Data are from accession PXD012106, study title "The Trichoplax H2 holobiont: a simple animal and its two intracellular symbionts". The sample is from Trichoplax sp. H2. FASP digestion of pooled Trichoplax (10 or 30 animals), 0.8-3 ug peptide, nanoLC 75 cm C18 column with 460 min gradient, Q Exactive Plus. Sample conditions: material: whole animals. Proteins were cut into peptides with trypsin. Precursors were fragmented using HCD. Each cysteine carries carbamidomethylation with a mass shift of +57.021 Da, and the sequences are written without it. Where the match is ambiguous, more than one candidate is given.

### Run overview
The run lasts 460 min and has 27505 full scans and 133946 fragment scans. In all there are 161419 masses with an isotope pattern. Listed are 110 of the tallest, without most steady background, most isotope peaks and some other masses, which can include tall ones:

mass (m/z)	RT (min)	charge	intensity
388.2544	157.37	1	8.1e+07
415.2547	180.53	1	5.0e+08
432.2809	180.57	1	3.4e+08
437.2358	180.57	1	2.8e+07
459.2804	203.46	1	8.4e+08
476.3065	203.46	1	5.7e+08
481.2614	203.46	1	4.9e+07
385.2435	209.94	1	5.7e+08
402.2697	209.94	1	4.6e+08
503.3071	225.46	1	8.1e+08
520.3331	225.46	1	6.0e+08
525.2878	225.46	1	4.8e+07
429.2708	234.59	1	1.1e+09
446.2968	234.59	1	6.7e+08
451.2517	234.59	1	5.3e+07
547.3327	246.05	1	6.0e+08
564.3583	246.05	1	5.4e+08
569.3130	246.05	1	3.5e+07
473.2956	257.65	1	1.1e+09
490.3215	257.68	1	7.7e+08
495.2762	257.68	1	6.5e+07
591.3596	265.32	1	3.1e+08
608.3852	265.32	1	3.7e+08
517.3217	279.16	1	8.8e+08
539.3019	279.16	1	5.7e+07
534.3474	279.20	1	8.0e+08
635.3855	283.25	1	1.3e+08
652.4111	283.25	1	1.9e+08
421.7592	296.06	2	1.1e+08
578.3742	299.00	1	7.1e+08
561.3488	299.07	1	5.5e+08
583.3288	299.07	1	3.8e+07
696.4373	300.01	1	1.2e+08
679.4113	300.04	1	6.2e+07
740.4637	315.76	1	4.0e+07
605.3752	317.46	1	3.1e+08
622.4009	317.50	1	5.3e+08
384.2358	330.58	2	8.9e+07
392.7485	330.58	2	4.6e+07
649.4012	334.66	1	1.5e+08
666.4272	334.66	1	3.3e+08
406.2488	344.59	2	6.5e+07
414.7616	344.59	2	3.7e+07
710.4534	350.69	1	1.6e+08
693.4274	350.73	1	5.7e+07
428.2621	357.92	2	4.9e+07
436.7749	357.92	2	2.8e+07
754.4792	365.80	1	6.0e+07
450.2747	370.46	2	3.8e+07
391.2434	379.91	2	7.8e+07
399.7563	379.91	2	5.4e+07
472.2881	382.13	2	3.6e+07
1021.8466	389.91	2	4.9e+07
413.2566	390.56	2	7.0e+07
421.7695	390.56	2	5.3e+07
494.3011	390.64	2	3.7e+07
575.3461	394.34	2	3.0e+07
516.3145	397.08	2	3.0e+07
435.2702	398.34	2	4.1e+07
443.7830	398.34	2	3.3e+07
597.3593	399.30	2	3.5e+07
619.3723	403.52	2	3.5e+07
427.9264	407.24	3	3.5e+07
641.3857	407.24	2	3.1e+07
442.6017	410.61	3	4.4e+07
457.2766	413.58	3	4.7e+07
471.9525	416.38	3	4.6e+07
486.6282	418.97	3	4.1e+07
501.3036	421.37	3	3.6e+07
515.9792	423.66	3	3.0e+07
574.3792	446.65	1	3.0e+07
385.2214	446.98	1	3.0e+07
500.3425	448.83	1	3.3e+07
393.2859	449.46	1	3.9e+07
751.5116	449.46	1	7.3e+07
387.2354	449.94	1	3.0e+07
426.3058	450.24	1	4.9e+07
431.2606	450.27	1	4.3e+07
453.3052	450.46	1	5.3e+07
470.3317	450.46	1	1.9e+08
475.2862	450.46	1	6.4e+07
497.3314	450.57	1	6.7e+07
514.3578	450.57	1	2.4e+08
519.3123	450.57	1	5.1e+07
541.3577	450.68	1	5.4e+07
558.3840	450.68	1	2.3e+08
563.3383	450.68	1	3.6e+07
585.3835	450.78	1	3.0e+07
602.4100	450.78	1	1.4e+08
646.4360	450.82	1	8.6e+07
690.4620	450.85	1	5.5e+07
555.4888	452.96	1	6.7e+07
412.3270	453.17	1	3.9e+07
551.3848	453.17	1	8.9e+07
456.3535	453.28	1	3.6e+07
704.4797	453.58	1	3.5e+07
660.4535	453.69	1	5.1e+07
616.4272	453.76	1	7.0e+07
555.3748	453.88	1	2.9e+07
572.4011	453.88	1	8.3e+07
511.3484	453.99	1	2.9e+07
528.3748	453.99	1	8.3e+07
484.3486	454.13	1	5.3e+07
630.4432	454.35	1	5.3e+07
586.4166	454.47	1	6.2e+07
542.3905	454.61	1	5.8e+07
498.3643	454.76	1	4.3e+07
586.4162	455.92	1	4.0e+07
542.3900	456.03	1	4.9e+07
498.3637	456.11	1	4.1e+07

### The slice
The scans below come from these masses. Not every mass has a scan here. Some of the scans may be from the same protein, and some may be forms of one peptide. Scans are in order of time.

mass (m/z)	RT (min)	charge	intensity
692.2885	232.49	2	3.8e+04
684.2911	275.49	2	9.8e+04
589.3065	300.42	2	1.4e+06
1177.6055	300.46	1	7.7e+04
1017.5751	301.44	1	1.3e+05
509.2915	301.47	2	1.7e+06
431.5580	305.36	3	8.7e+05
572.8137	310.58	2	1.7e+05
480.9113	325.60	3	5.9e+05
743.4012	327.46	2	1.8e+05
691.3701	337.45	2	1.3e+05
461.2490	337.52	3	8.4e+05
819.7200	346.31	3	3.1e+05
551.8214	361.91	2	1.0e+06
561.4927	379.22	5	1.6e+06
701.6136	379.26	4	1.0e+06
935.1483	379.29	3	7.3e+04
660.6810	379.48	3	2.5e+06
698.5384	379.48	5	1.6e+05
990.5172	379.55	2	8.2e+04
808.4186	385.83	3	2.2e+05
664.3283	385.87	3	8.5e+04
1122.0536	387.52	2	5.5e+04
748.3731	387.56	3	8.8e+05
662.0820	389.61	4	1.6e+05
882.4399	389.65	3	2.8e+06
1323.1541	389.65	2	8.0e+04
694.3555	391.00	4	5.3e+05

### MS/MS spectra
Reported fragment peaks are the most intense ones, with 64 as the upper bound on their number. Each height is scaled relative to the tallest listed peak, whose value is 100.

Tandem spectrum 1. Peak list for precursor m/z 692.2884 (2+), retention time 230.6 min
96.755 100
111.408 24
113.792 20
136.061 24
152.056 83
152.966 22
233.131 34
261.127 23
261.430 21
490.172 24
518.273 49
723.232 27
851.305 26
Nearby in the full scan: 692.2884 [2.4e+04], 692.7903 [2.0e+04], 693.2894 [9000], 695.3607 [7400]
Fragment annotation: y4 = 518.273 | a2 = 233.131 | b2 = 261.127
Likeliest peptide: M(ox)LCNDDTPM(ox)VR, probability 0.60

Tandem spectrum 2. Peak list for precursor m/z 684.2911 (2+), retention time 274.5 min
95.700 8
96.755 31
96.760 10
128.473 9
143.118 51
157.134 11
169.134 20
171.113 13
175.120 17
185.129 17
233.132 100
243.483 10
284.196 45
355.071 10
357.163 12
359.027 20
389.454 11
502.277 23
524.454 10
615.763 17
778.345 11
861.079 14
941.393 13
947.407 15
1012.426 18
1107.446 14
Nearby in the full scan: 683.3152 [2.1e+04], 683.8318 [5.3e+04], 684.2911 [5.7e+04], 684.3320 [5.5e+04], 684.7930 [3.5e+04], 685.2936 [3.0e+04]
Fragment annotation: a2 = 233.132 | y4 = 502.277 | y1 = 175.120 | y8 = 947.407 | y9 = 1107.446
Likeliest peptide: M(ox)LCNDDTPMVR, probability 0.90

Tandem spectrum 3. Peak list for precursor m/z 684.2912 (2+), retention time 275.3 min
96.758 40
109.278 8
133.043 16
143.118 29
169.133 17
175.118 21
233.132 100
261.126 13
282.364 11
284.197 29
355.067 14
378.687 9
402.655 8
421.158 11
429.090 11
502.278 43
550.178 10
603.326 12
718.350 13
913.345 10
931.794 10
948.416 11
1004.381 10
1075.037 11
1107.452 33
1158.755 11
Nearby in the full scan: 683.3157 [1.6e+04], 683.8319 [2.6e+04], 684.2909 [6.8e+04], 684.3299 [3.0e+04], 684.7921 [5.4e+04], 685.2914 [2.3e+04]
The same precursor as scan 2. Recurring here: scan 2's y1, y4 and y9.
Fragment annotation: a2 = 233.132 | y4 = 502.278 | y9 = 1107.452 | y1 = 175.118 | imm(C(cam)) = 133.043 | b2 = 261.126 | y6 = 718.350 | y5 = 603.326 | b3 = 421.158
Likeliest peptide: M(ox)LCNDDTPMVR, probability 0.99

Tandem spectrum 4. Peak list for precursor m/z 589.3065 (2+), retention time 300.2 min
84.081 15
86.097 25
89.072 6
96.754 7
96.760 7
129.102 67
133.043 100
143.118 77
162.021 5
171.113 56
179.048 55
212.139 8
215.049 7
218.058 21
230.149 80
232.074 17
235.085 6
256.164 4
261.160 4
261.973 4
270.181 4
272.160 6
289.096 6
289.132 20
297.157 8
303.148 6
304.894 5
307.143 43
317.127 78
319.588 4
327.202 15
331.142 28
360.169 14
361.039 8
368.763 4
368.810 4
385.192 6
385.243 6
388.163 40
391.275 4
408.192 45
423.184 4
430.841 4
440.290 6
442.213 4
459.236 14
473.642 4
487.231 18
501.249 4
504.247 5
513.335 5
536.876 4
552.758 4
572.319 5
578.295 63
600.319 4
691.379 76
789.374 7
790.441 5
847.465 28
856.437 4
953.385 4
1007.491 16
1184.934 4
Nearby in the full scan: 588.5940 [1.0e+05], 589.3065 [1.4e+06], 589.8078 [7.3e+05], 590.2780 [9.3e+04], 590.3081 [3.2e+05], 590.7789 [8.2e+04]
Fragment annotation: imm(C(cam)) = 133.043 | internal TK = 230.149 | internal CGV = 317.127 | a2 = 143.118 | y6 = 691.379 | y5 = 578.295 | b2 = 171.113 | y1 = 179.048 | y3 = 408.192 | y2 = 307.143 | b4 = 388.163 | b3 = 331.142 | y8 = 847.465 | imm(L/I) = 86.097 | internal CG = 218.058 | y2-H2O = 289.132 | b5 = 487.231 | internal AC = 232.074 | y9 = 1007.491 | imm(K-NH3) = 84.081 | internal GVIG = 327.202 | a4 = 360.169 | a5 = 459.236 | internal TK-H2O = 212.139 | internal ACG = 289.096 | internal IGIT = 385.243 | internal GIT = 272.160 | a3 = 303.148 | a6 = 572.319 | y9(2+) = 504.247 | y7 = 790.441 | b6 = 600.319 | internal GVI = 270.181
Likeliest peptide: VACGVIGITKC, probability 0.99

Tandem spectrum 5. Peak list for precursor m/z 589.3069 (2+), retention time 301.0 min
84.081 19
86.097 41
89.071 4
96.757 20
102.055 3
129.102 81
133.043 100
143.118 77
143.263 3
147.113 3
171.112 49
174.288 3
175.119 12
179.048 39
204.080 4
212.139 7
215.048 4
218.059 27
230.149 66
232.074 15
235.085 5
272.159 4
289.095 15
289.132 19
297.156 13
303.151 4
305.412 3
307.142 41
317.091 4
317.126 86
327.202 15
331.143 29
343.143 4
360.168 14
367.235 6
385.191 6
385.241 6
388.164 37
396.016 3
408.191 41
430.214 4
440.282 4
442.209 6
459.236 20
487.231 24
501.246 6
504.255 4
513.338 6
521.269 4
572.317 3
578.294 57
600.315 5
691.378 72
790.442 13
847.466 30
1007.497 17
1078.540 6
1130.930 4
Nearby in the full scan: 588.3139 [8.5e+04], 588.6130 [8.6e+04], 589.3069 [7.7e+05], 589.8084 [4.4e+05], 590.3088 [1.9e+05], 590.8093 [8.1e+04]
The same precursor as scan 4. Shared peaks include that scan's y2, y3, y5, y6, y7, y8, y9 and y9(2+).
Fragment annotation: imm(C(cam)) = 133.043 | internal CGV = 317.126 | a2 = 143.118 | y6 = 691.378 | internal TK = 230.149 | y5 = 578.294 | b2 = 171.112 | y3 = 408.191 | y2 = 307.142 | imm(L/I) = 86.097 | y1 = 179.048 | b4 = 388.164 | y8 = 847.466 | b3 = 331.143 | internal CG = 218.059 | b5 = 487.231 | a5 = 459.236 | y2-H2O = 289.132 | imm(K-NH3) = 84.081 | y9 = 1007.497 | internal ACG = 289.095 | internal GVIG = 327.202 | internal AC = 232.074 | a4 = 360.168 | y7 = 790.442 | internal TK-H2O = 212.139 | internal IGIT = 385.241 | y10 = 1078.540 | b6 = 600.315 | y9(2+) = 504.255 | y4 = 521.269 | internal GIT = 272.159 | internal AC-CO = 204.080 | a6 = 572.317
Likeliest peptide: VACGVIGITKC, probability 0.99

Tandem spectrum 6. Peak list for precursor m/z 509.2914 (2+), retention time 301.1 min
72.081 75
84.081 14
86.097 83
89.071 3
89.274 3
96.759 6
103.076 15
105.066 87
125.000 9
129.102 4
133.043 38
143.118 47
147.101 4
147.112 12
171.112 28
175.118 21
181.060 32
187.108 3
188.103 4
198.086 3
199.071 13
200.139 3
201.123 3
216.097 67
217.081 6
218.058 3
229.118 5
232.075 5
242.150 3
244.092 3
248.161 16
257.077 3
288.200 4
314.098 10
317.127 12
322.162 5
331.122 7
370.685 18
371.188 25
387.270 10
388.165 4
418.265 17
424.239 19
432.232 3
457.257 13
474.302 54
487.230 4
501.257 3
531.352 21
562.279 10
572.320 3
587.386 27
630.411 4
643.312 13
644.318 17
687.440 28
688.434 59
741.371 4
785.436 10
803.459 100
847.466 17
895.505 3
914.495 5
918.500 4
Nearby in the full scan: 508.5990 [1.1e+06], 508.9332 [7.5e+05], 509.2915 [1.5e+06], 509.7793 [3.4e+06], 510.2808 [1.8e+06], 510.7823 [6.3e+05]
Relative to scan 4, the neutral mass is about 160.03 Da lighter. Shared peaks include scan 4's b2, b4 and b5. Moved by the same mass: scan 4's y2 to 147.112 (y1 here), y3 to 248.161 (y2 here), y5 to 418.265 (y4 here), y6 to 531.352 (y5 here), y7 to 630.411 (y6 here).
Fragment annotation: imm(L/I) = 86.097 | imm(V) = 72.081 | a2 = 143.118 | imm(C(cam)) = 133.043 | b2 = 171.112 | y7 = 687.440 | y5 = 531.352 | y8(2+) = 424.239 | y8 = 847.466 | y4 = 418.265 | y2 = 248.161 | imm(K-NH3) = 84.081 | internal CGV = 317.127 | y1 = 147.112 | y9 = 918.500 | y1-H2O = 129.102 | b5 = 487.230 | y6 = 630.411 | b4 = 388.165
Likeliest peptide: VACGVIGITK, probability 0.99
Probably mixed in: SQDTLSVIR, charge 2, m/z 509.78; its peaks: y1 = 175.118 | b2 = 216.097 | y2 = 288.200 | b3 = 331.122 | y3 = 387.270 | y4 = 474.302 | y5 = 587.386 | y6 = 688.434 | y7 = 803.459

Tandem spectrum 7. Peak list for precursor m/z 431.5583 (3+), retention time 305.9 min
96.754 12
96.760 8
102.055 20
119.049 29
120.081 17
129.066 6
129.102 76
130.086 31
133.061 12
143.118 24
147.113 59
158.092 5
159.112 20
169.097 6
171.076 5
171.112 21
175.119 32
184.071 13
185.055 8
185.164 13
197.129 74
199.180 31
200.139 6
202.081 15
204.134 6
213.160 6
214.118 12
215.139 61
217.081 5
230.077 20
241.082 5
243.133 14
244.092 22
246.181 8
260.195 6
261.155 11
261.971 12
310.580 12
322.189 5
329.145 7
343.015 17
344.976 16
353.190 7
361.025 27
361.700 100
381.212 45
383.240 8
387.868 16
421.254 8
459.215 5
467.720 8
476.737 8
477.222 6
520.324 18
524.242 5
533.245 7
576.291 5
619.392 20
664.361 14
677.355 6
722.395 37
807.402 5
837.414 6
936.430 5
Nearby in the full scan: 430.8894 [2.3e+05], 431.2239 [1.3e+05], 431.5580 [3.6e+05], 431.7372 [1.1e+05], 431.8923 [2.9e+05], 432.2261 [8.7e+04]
Fragment annotation: y6(2+) = 361.700 | y1-H2O = 129.102 | a2 = 215.139 | y1 = 147.113 | y6 = 722.395 | y1-NH3 = 130.086 | a1 = 102.055 | b2 = 243.133 | y2 = 246.181 | y8-NH3(2+) = 467.720 | y3 = 383.240 | y6-NH3(2+) = 353.190 | internal VND = 329.145 | y7 = 837.414 | internal PNQH = 477.222 | internal PNQHV = 576.291 | b9(2+) = 524.242
Likeliest peptide: ELVNDPNQHVK, probability 0.99

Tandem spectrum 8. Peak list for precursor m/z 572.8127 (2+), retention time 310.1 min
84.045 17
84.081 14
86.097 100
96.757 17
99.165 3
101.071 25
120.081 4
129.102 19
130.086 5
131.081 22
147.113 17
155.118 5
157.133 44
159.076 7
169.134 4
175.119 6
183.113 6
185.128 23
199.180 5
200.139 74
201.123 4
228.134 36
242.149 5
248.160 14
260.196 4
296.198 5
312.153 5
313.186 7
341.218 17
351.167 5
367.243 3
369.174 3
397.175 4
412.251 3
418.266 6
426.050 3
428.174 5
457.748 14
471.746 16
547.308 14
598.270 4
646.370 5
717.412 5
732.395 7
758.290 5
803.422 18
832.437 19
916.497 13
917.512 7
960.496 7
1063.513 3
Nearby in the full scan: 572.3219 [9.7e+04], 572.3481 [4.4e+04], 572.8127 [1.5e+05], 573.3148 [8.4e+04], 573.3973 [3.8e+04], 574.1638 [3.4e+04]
Fragment annotation: imm(L/I) = 86.097 | a2 = 157.133 | imm(Q) = 101.071 | b2 = 185.128 | y1-H2O = 129.102 | y8 = 832.437 | y1 = 147.113 | imm(E-H2O) = 84.045 | y9-H2O(2+) = 471.746 | imm(K-NH3) = 84.081 | y5 = 547.308 | y2 = 248.160 | y9 = 960.496 | b3 = 313.186 | y4 = 418.266 | y7 = 717.412 | y6 = 646.370 | internal LQ = 242.149 | y1-NH3 = 130.086
Likeliest peptide: ALQDAVEGLTK, probability 0.99

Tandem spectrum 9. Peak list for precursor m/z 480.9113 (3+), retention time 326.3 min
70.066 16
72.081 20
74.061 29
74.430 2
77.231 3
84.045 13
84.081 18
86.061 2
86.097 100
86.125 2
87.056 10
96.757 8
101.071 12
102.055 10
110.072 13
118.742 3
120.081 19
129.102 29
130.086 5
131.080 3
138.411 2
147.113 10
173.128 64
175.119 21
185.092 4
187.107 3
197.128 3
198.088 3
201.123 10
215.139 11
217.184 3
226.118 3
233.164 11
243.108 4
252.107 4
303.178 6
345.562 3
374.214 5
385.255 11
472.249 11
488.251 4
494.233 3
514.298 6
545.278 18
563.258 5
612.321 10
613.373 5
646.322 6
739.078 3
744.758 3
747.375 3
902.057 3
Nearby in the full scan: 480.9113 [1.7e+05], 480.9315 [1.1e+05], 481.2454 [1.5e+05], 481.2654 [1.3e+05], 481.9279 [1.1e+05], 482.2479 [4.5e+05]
Fragment annotation: imm(L/I) = 86.097 | imm(T) = 74.061 | y1 = 175.119 | y6 = 545.278 | imm(H) = 110.072 | imm(E-H2O) = 84.045 | a2 = 87.056 | imm(E) = 102.055 | y7 = 646.322 | y3 = 303.178 | y4 = 374.214 | b6-H2O = 563.258 | y5 = 488.251 | internal GNA = 243.108 | b3 = 252.107 | b5 = 494.233 | y8 = 747.375
Likeliest peptide: GGHELSLTTGNAGAR, probability 0.99

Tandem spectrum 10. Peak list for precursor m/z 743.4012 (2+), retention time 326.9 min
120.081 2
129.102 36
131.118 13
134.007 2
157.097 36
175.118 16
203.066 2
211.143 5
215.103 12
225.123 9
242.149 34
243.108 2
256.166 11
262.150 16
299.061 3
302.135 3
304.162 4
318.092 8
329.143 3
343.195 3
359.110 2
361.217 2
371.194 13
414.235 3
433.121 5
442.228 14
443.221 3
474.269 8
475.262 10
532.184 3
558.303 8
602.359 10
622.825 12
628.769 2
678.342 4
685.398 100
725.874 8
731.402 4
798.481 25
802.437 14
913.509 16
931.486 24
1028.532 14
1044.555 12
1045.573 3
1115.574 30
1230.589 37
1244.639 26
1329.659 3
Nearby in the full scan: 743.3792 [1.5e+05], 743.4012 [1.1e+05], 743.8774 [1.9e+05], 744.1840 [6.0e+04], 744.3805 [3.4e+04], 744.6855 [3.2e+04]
Fragment annotation: b2 = 242.149 | y11 = 1244.639 | y8 = 931.486 | y1 = 175.118 | y7 = 802.437 | b4 = 442.228 | b3 = 371.194 | y9 = 1044.555 | y11(2+) = 622.825 | y5 = 602.359 | b2-NH3 = 225.123 | y10(2+) = 558.303 | y4 = 474.269 | y6 = 731.402 | y12-NH3(2+) = 678.342 | y2 = 304.162 | internal QEA = 329.143 | a3 = 343.195 | a4 = 414.235
Likeliest peptide: LQEAIEAEKGIER, probability 0.99

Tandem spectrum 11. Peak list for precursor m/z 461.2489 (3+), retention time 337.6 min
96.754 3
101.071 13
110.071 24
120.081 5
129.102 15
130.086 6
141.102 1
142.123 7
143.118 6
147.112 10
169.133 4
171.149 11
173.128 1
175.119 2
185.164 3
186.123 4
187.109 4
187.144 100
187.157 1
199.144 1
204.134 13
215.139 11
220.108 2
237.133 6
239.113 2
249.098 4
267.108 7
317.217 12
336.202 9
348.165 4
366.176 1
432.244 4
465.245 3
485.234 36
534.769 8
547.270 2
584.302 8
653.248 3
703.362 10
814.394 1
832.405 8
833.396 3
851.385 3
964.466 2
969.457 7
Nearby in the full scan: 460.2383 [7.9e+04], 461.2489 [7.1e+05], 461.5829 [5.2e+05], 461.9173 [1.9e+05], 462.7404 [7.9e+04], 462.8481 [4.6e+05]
Fragment annotation: a2 = 187.144 | y9(2+) = 485.234 | imm(H) = 110.071 | y1-H2O = 129.102 | y2 = 204.134 | y3 = 317.217 | b2 = 215.139 | internal VV-CO = 171.149 | y7 = 703.362 | y1 = 147.112 | internal VVH = 336.202 | y8 = 832.405 | y10(2+) = 534.769 | y11(2+) = 584.302 | internal HE = 267.108 | y9 = 969.457 | y1-NH3 = 130.086 | internal VH = 237.133 | y2-NH3 = 187.109 | internal HE-H2O = 249.098 | y2-H2O = 186.123 | y4 = 432.244 | internal VHE-H2O = 348.165 | internal VVHE = 465.245 | internal HE-CO = 239.113 | y5 = 547.270 | y8-H2O = 814.394 | internal VV = 199.144 | internal VHE = 366.176
Likeliest peptide: TIVVHEGVDDLGK, probability 0.99

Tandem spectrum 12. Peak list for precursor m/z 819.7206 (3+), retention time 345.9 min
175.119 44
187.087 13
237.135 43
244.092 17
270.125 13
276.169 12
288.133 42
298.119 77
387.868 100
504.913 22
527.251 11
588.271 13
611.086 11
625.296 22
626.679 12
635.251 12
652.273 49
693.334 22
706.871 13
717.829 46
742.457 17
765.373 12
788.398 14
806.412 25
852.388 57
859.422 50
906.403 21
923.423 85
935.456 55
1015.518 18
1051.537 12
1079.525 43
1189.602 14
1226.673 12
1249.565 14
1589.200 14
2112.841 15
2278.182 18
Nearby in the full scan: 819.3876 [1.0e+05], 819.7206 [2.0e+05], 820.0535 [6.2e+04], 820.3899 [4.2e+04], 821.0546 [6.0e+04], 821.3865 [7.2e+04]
Fragment annotation: y8 = 923.423 | y7 = 852.388 | b9 = 935.456 | y8-CH4SO = 859.422 | y5 = 652.273 | b14(2+) = 717.829 | y1 = 175.119 | y10 = 1079.525 | b2 = 237.135 | b8 = 806.412 | b12(2+) = 625.296 | b7 = 693.334 | y8-NH3 = 906.403 | y10-CH4SO = 1015.518 | internal NE = 244.092 | b8-H2O = 788.398 | b12 = 1249.565 | y5-CH4SO = 588.271 | y5-NH3 = 635.251
Likeliest peptide: HVGDLGNIEANEQGVASINM(ox)TDR picked at isotope +1, probability 0.99

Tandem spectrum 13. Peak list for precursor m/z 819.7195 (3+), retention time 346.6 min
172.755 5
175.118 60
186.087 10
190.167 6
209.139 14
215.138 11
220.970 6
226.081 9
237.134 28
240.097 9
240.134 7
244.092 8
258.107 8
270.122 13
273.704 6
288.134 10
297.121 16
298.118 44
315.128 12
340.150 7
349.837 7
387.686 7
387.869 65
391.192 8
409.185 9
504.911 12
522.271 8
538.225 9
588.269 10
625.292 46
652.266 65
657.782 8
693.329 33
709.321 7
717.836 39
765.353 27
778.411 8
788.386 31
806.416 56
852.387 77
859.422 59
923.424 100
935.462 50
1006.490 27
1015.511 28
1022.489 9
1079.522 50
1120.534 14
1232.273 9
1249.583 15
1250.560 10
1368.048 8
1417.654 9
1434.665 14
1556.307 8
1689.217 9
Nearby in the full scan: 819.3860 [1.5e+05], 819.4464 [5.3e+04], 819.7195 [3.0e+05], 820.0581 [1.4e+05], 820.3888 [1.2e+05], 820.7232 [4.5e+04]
Fragment annotation: y8 = 923.424 | y7 = 852.387 | y5 = 652.266 | y1 = 175.118 | y8-CH4SO = 859.422 | b8 = 806.416 | b9 = 935.462 | y10 = 1079.522 | b12(2+) = 625.292 | b14(2+) = 717.836 | b7 = 693.329 | y7-CH4SO = 788.386 | b2 = 237.134 | y10-CH4SO = 1015.511 | y6 = 765.353 | b10 = 1006.490 | internal EAN-H2O = 297.121 | b12 = 1249.583 | a2 = 209.139 | b14 = 1434.665 | b11 = 1120.534 | internal EAN = 315.128 | y5-CH4SO = 588.269 | internal AN = 186.087 | b14-NH3 = 1417.654 | y4 = 538.225 | y9 = 1022.489 | b4 = 409.185 | internal NE-H2O = 226.081 | internal EQ-H2O = 240.097 | b5 = 522.271 | y3 = 391.192 | internal NE = 244.092 | internal EQ = 258.107 | b14-NH3(2+) = 709.321
Likeliest peptide: HVGDLGNIEANEQGVASINM(ox)TDR picked at isotope +1, probability 0.99

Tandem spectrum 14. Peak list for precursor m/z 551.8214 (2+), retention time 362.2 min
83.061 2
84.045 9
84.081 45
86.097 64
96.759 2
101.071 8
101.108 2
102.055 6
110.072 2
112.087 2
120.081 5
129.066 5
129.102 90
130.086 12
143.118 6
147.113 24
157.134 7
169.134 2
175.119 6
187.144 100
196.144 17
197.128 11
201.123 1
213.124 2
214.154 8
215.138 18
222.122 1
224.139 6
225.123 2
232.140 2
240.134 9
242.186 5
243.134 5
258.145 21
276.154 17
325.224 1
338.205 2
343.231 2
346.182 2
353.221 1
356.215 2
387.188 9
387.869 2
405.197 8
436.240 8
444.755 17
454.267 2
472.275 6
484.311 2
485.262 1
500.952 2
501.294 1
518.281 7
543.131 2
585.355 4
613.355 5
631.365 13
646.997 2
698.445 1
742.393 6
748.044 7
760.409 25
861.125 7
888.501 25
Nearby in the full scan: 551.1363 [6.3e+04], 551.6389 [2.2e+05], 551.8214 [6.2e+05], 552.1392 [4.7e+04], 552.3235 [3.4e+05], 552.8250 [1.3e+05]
Fragment annotation: a2 = 187.144 | y1-H2O = 129.102 | imm(L/I) = 86.097 | imm(K-NH3) = 84.081 | y6 = 760.409 | y7 = 888.501 | y1 = 147.113 | y2-H2O = 258.145 | b2 = 215.138 | y2 = 276.154 | y7(2+) = 444.755 | y5 = 631.365 | y1-NH3 = 130.086 | b2-H2O = 197.128 | imm(E-H2O) = 84.045 | y3-H2O = 387.188 | y7-NH3(2+) = 436.240 | y3 = 405.197 | y4 = 518.281 | b4 = 472.275 | y6-H2O = 742.393 | imm(E) = 102.055 | internal EL = 243.134 | internal LK = 242.186 | y5-H2O = 613.355 | b5 = 585.355 | internal ELI = 356.215 | b4-H2O = 454.267 | internal ELI-H2O = 338.205 | imm(K) = 101.108 | internal EL-H2O = 225.123 | internal LKEL = 484.311 | b3 = 343.231 | y8(2+) = 501.294 | b6 = 698.445 | b3-H2O = 325.224 | internal ELIE = 485.262
Likeliest peptide: TLKELIEEK, probability 0.99

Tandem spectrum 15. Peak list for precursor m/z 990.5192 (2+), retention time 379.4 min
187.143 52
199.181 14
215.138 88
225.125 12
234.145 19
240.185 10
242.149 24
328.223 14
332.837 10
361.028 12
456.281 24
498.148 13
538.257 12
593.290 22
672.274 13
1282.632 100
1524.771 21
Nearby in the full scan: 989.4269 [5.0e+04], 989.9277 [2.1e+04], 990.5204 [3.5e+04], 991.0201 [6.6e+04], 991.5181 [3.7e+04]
Fragment annotation: y11 = 1282.632 | b2 = 215.138 | a2 = 187.143 | internal LQ = 242.149 | b4 = 456.281 | y10(2+) = 593.290 | y13 = 1524.771 | y2 = 234.145 | b3 = 328.223
Likeliest peptide: TLLQLEPHLEDSELQSK, probability 0.90

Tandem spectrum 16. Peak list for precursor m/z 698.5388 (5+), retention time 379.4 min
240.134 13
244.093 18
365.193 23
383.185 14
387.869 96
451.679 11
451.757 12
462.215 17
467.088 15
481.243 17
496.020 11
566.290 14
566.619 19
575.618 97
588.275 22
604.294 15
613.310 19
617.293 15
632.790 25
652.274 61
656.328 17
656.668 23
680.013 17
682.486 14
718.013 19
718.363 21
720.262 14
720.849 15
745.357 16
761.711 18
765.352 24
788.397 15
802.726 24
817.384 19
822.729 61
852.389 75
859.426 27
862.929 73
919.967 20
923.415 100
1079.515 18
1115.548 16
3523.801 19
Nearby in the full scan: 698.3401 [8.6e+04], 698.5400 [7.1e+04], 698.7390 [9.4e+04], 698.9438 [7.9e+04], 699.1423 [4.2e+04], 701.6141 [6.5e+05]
Fragment annotation: y8 = 923.415 | b17(3+) = 575.618 | y7 = 852.389 | b17(2+) = 862.929 | y5 = 652.274 | b24(3+) = 822.729 | y8-CH4SO = 859.426 | y6 = 765.352 | b4 = 365.193 | b19(3+) M+1 = 656.668 | y5-CH4SO = 588.275 | b18(3+) = 613.310 | b21(3+) = 718.013 | y10 = 1079.515 | internal NE = 244.093 | b19(3+) = 656.328 | y8(2+) = 462.215 | b20(3+) = 680.013 | y11(2+) = 604.294 | b14(2+) = 720.849 | y6(2+) = 383.185
Likeliest peptide: VHGAPGDEIRHVGDLGNIEANEQGVASINM(ox)TDR picked at isotope +1, probability 0.90

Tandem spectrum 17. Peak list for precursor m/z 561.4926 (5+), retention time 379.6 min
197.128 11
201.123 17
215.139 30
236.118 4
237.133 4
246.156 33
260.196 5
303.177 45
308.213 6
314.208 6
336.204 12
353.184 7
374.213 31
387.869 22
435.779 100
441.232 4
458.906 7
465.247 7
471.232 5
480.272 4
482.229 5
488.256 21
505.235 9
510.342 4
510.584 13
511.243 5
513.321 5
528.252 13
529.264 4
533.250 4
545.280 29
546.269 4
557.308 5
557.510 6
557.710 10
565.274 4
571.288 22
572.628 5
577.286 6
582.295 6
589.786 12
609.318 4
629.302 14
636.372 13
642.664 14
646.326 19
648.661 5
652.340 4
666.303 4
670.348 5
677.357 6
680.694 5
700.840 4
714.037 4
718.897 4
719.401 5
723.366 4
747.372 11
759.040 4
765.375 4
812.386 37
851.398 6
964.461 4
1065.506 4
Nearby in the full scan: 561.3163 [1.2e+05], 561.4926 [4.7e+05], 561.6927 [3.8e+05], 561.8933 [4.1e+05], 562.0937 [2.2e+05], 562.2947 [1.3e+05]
Compared with scan 9, this peptide measures about 1362.71 Da heavier. Shared peaks include scan 9's y3, y4, y5, y6, y7 and y8.
Fragment annotation: y3 = 303.177 | y2 = 246.156 | y4 = 374.213 | b2 = 215.139 | y6 = 545.280 | y5 = 488.256 | y7 = 646.326 | y7-NH3 = 629.302 | y6-NH3 = 528.252 | internal VVH = 336.204 | y8 = 747.372 | b2-H2O = 197.128 | y10-H2O(2+) = 465.247 | b3 = 314.208 | y5-NH3 = 471.232 | b19(3+) = 648.661 | b10 = 1065.506 | b12-H2O(2+) = 609.318 | y5-NH3(2+) = 236.118
Likeliest peptide: TIVVHEGVDDLGKGGHELSLTTGNAGAR, probability 0.90

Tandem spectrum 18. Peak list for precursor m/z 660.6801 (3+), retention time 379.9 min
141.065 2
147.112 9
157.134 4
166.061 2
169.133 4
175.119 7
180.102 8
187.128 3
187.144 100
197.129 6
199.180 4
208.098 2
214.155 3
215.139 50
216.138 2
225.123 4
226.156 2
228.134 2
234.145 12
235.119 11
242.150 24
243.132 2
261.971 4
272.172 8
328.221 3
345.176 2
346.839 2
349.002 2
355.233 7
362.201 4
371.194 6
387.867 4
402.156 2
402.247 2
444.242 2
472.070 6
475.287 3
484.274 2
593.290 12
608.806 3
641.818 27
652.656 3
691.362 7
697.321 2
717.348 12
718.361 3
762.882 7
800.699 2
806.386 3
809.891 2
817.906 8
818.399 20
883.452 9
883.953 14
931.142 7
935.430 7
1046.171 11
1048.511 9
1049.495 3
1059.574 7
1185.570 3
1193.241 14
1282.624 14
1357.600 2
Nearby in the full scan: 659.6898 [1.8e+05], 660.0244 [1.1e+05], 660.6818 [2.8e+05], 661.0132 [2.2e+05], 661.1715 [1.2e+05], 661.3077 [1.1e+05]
Same neutral mass as scan 15, at another charge. The peaks in common include scan 15's b2, b3, y2, y10(2+) and y11.
Fragment annotation: a2 = 187.144 | b2 = 215.139 | y11(2+) = 641.818 | internal LQ = 242.150 | y14-NH3(2+) = 818.399 | y15(2+) M+1 = 883.953 | y11 = 1282.624 | y2 = 234.145 | y10(2+) = 593.290 | internal PH = 235.119 | y15(2+) = 883.452 | y1 = 147.112 | y9 = 1048.511 | y14-H2O(2+) = 817.906 | internal LLQ = 355.233 | y8 = 935.430 | y6 = 691.362 | y13(2+) = 762.882 | b2-H2O = 197.129 | internal QLE = 371.194 | y3 = 362.201 | internal LE-H2O = 225.123 | y4 = 475.287 | b3 = 328.221 | internal LQ-CO = 214.155 | y7 = 806.386 | y10 = 1185.570 | y3-NH3 = 345.176 | internal LQLE = 484.274 | internal LE = 243.132
Likeliest peptide: TLLQLEPHLEDSELQSK, probability 0.99

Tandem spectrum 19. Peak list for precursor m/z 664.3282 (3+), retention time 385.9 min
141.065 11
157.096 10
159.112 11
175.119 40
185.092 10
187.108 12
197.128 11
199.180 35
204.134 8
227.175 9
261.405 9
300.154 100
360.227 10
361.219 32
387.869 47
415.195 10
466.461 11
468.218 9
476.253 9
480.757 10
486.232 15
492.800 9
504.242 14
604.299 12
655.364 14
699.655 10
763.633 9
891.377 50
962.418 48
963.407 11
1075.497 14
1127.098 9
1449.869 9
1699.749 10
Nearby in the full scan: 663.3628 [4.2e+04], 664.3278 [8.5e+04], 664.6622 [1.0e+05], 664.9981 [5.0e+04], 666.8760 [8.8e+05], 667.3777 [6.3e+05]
Fragment annotation: b3 = 300.154 | y8 = 891.377 | y9 = 962.418 | y1 = 175.119 | internal LI-CO = 199.180 | y3 = 361.219 | y10 = 1075.497 | internal PSFTA = 504.242 | y5 = 604.299 | internal SV = 187.108 | internal SV-CO = 159.112 | internal PS-CO = 157.096 | internal PS = 185.092 | internal LI = 227.175
Likeliest peptide: ADLIPSFTALAGDDQDSVR, probability 0.90

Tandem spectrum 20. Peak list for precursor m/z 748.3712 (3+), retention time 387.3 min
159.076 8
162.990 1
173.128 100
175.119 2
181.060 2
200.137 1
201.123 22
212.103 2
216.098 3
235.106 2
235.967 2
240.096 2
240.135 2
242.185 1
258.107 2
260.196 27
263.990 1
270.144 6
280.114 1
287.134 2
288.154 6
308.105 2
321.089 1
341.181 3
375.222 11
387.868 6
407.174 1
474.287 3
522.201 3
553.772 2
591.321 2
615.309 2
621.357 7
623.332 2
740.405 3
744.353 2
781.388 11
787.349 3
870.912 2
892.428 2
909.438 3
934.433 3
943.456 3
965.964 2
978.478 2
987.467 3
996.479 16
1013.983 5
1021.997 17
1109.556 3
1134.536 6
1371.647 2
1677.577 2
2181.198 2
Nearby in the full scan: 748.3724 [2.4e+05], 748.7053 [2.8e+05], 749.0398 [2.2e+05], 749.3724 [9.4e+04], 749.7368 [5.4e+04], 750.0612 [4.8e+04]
Fragment annotation: a2 = 173.128 | y2 = 260.196 | b2 = 201.123 | y17(2+) = 1021.997 | y8 = 996.479 | y3 = 375.222 | y6 = 781.388 | internal SA = 159.076 | y5 = 621.357 | b10 = 1134.536 | b3 = 288.154 | b3-H2O = 270.144 | y4 = 474.287 | internal CFVD = 522.201 | internal SQ = 216.098 | y15-NH3(2+) = 934.433 | b9 = 987.467 | y7 = 909.438 | y9 = 1109.556 | b4-H2O = 341.181 | y7-NH3 = 892.428 | y11 = 1371.647 | internal CF = 308.105 | internal SAQ = 287.134 | internal QE-H2O = 240.096 | internal QE = 258.107 | b7 = 744.353 | b6 = 615.309 | y16(2+) = 978.478 | internal CFV = 407.174 | y2-H2O = 242.185
Likeliest peptide: SISAQQEKDFLSQCFVDLK, probability 0.99

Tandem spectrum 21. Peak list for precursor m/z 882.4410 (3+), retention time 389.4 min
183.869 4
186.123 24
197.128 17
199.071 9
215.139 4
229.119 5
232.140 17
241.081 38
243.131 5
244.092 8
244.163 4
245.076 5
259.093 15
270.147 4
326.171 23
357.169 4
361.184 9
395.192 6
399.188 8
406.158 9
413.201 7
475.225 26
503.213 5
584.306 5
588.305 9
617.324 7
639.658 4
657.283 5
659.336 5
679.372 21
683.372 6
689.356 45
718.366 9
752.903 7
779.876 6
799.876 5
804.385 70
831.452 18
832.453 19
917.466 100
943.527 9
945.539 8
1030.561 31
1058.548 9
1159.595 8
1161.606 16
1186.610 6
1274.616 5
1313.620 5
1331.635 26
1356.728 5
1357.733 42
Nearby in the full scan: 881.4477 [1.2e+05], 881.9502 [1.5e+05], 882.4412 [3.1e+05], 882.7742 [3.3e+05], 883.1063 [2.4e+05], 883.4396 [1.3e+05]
Fragment annotation: y8 = 917.466 | y7 = 804.385 | y6 = 689.356 | y9 = 1030.561 | y4 = 475.225 | y12 = 1331.635 | internal GK = 186.123 | y2 = 232.140 | internal TL-H2O = 197.128 | b9 = 943.527 | y5 = 588.305 | y3 = 361.184 | b10 = 1058.548 | internal PTAE = 399.188 | internal DQ = 244.092 | y10 = 1159.595 | b11 = 1186.610 | b7 = 683.372 | internal DE = 245.076 | y11 = 1274.616 | internal LD = 229.119 | b15-NH3(2+) = 799.876 | internal PTAEFL = 659.336 | y12-H2O = 1313.620 | internal TL = 215.139 | internal PTA = 270.147
Likeliest peptide: VGKPTAEFLDQQGDEILDTLNEGR, probability 0.99

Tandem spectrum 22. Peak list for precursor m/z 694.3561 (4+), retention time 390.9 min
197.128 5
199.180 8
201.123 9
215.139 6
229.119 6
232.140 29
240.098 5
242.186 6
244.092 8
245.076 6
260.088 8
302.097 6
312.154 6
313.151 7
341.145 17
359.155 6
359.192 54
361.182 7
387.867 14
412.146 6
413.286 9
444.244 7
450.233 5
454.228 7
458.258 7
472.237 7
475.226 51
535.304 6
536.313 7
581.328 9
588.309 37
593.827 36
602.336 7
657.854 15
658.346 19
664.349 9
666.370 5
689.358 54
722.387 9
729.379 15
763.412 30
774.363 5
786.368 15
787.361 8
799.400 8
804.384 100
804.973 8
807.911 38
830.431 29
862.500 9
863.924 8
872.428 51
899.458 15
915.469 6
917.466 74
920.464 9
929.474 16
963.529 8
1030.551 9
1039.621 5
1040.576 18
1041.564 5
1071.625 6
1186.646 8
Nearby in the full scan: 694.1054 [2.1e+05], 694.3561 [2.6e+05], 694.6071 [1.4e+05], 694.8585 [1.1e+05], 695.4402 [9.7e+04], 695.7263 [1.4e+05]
Fragment annotation: y7 = 804.384 | y8 = 917.466 | y6 = 689.358 | b16(2+) = 872.428 | y4 = 475.226 | b15(2+) = 807.911 | y5 = 588.309 | b11(2+) = 593.827 | y2 = 232.140 | y8-H2O = 899.458 | y7-H2O = 786.368 | b12(2+) = 657.854 | y9 = 1030.551 | b17-NH3(2+) = 920.464 | internal LD-CO = 201.123 | b4 = 413.286 | y7-NH3 = 787.361 | b11 = 1186.646 | internal DQ = 244.092 | b15-NH3(2+) = 799.400 | b16-NH3(2+) = 863.924 | y3 = 361.182 | b10(2+) = 536.313 | internal DE = 245.076 | internal TL = 215.139 | internal LD = 229.119 | b10 = 1071.625 | internal GDE = 302.097 | internal TL-H2O = 197.128 | y8-H2O(2+) = 450.233
Likeliest peptide: KVGKPTAEFLDQQGDEILDTLNEGR picked at isotope +1, probability 0.99

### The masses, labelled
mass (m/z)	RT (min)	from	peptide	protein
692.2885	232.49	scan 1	M(ox)LCNDDTPM(ox)VR (uncertain)	Phosphatase PP2A regulatory subunit A/Splicing factor 3B subunit 1-like HEAT repeat domain-containing protein (B3RW79), if the peptide is right
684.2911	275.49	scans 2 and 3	M(ox)LCNDDTPMVR	Phosphatase PP2A regulatory subunit A/Splicing factor 3B subunit 1-like HEAT repeat domain-containing protein (B3RW79)
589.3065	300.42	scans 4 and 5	VACGVIGITKC	Superoxide dismutase [Cu-Zn] (B3S9R7)
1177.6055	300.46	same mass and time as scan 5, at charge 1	VACGVIGITKC	Superoxide dismutase [Cu-Zn] (B3S9R7)
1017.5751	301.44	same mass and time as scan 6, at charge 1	VACGVIGITK	Superoxide dismutase [Cu-Zn] (B3S9R7)
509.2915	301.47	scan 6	VACGVIGITK	Superoxide dismutase [Cu-Zn] (B3S9R7)
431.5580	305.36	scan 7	ELVNDPNQHVK	Phosphatase PP2A regulatory subunit A/Splicing factor 3B subunit 1-like HEAT repeat domain-containing protein (B3RW79)
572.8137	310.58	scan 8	ALQDAVEGLTK	Uncharacterized protein (B3S975)
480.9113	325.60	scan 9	GGHELSLTTGNAGAR	Superoxide dismutase [Cu-Zn] (B3S9R7)
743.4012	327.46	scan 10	LQEAIEAEKGIER	ATP synthase subunit b (B3RRP7)
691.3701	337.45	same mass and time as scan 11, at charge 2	TIVVHEGVDDLGK	Superoxide dismutase [Cu-Zn] (B3S9R7)
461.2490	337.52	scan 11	TIVVHEGVDDLGK	Superoxide dismutase [Cu-Zn] (B3S9R7)
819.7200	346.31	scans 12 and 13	HVGDLGNIEANEQGVASINM(ox)TDR picked at isotope +1	Superoxide dismutase [Cu-Zn] (B3S9R7)
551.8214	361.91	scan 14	TLKELIEEK	ATP synthase subunit b (B3RRP7)
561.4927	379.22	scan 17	TIVVHEGVDDLGKGGHELSLTTGNAGAR	Superoxide dismutase [Cu-Zn] (B3S9R7)
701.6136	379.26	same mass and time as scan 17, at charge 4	TIVVHEGVDDLGKGGHELSLTTGNAGAR	Superoxide dismutase [Cu-Zn] (B3S9R7)
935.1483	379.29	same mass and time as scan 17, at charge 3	TIVVHEGVDDLGKGGHELSLTTGNAGAR	Superoxide dismutase [Cu-Zn] (B3S9R7)
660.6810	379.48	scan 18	TLLQLEPHLEDSELQSK	Phosphatase PP2A regulatory subunit A/Splicing factor 3B subunit 1-like HEAT repeat domain-containing protein (B3RW79)
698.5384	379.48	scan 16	VHGAPGDEIRHVGDLGNIEANEQGVASINM(ox)TDR picked at isotope +1	Superoxide dismutase [Cu-Zn] (B3S9R7)
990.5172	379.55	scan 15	TLLQLEPHLEDSELQSK	Phosphatase PP2A regulatory subunit A/Splicing factor 3B subunit 1-like HEAT repeat domain-containing protein (B3RW79)
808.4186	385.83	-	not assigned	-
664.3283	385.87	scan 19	ADLIPSFTALAGDDQDSVR	Phosphatase PP2A regulatory subunit A/Splicing factor 3B subunit 1-like HEAT repeat domain-containing protein (B3RW79)
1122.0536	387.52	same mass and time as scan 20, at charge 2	SISAQQEKDFLSQCFVDLK	ATP synthase subunit b (B3RRP7)
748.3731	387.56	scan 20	SISAQQEKDFLSQCFVDLK	ATP synthase subunit b (B3RRP7)
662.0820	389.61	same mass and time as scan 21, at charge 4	VGKPTAEFLDQQGDEILDTLNEGR	ATP synthase subunit b (B3RRP7)
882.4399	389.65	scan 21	VGKPTAEFLDQQGDEILDTLNEGR	ATP synthase subunit b (B3RRP7)
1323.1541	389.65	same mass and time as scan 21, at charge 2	VGKPTAEFLDQQGDEILDTLNEGR	ATP synthase subunit b (B3RRP7)
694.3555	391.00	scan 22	KVGKPTAEFLDQQGDEILDTLNEGR picked at isotope +1	ATP synthase subunit b (B3RRP7)

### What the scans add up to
- Scans 2, 3, 7, 15, 18 and 19: 4 peptides of Phosphatase PP2A regulatory subunit A/Splicing factor 3B subunit 1-like HEAT repeat domain-containing protein (TRIADDRAFT_35913, B3RW79, Trichoplax adhaerens). These scans cover residues 172-182, 203-221, 332-342 and 543-559 of its 594 residues. Scan 1 may belong here too.
- Scans 4, 5, 6, 9, 11, 12, 13, 16 and 17: 7 peptides of Superoxide dismutase [Cu-Zn] (TRIADDRAFT_38351, B3S9R7, Trichoplax adhaerens). These scans cover residues 70-102 and 116-154 of its 154 residues.
- Scans 10, 14, 20, 21 and 22: 5 peptides of ATP synthase subunit b (TRIADDRAFT_63741, B3RRP7, Trichoplax adhaerens). These scans cover residues 58-66, 111-135, 142-154 and 222-240 of its 248 residues.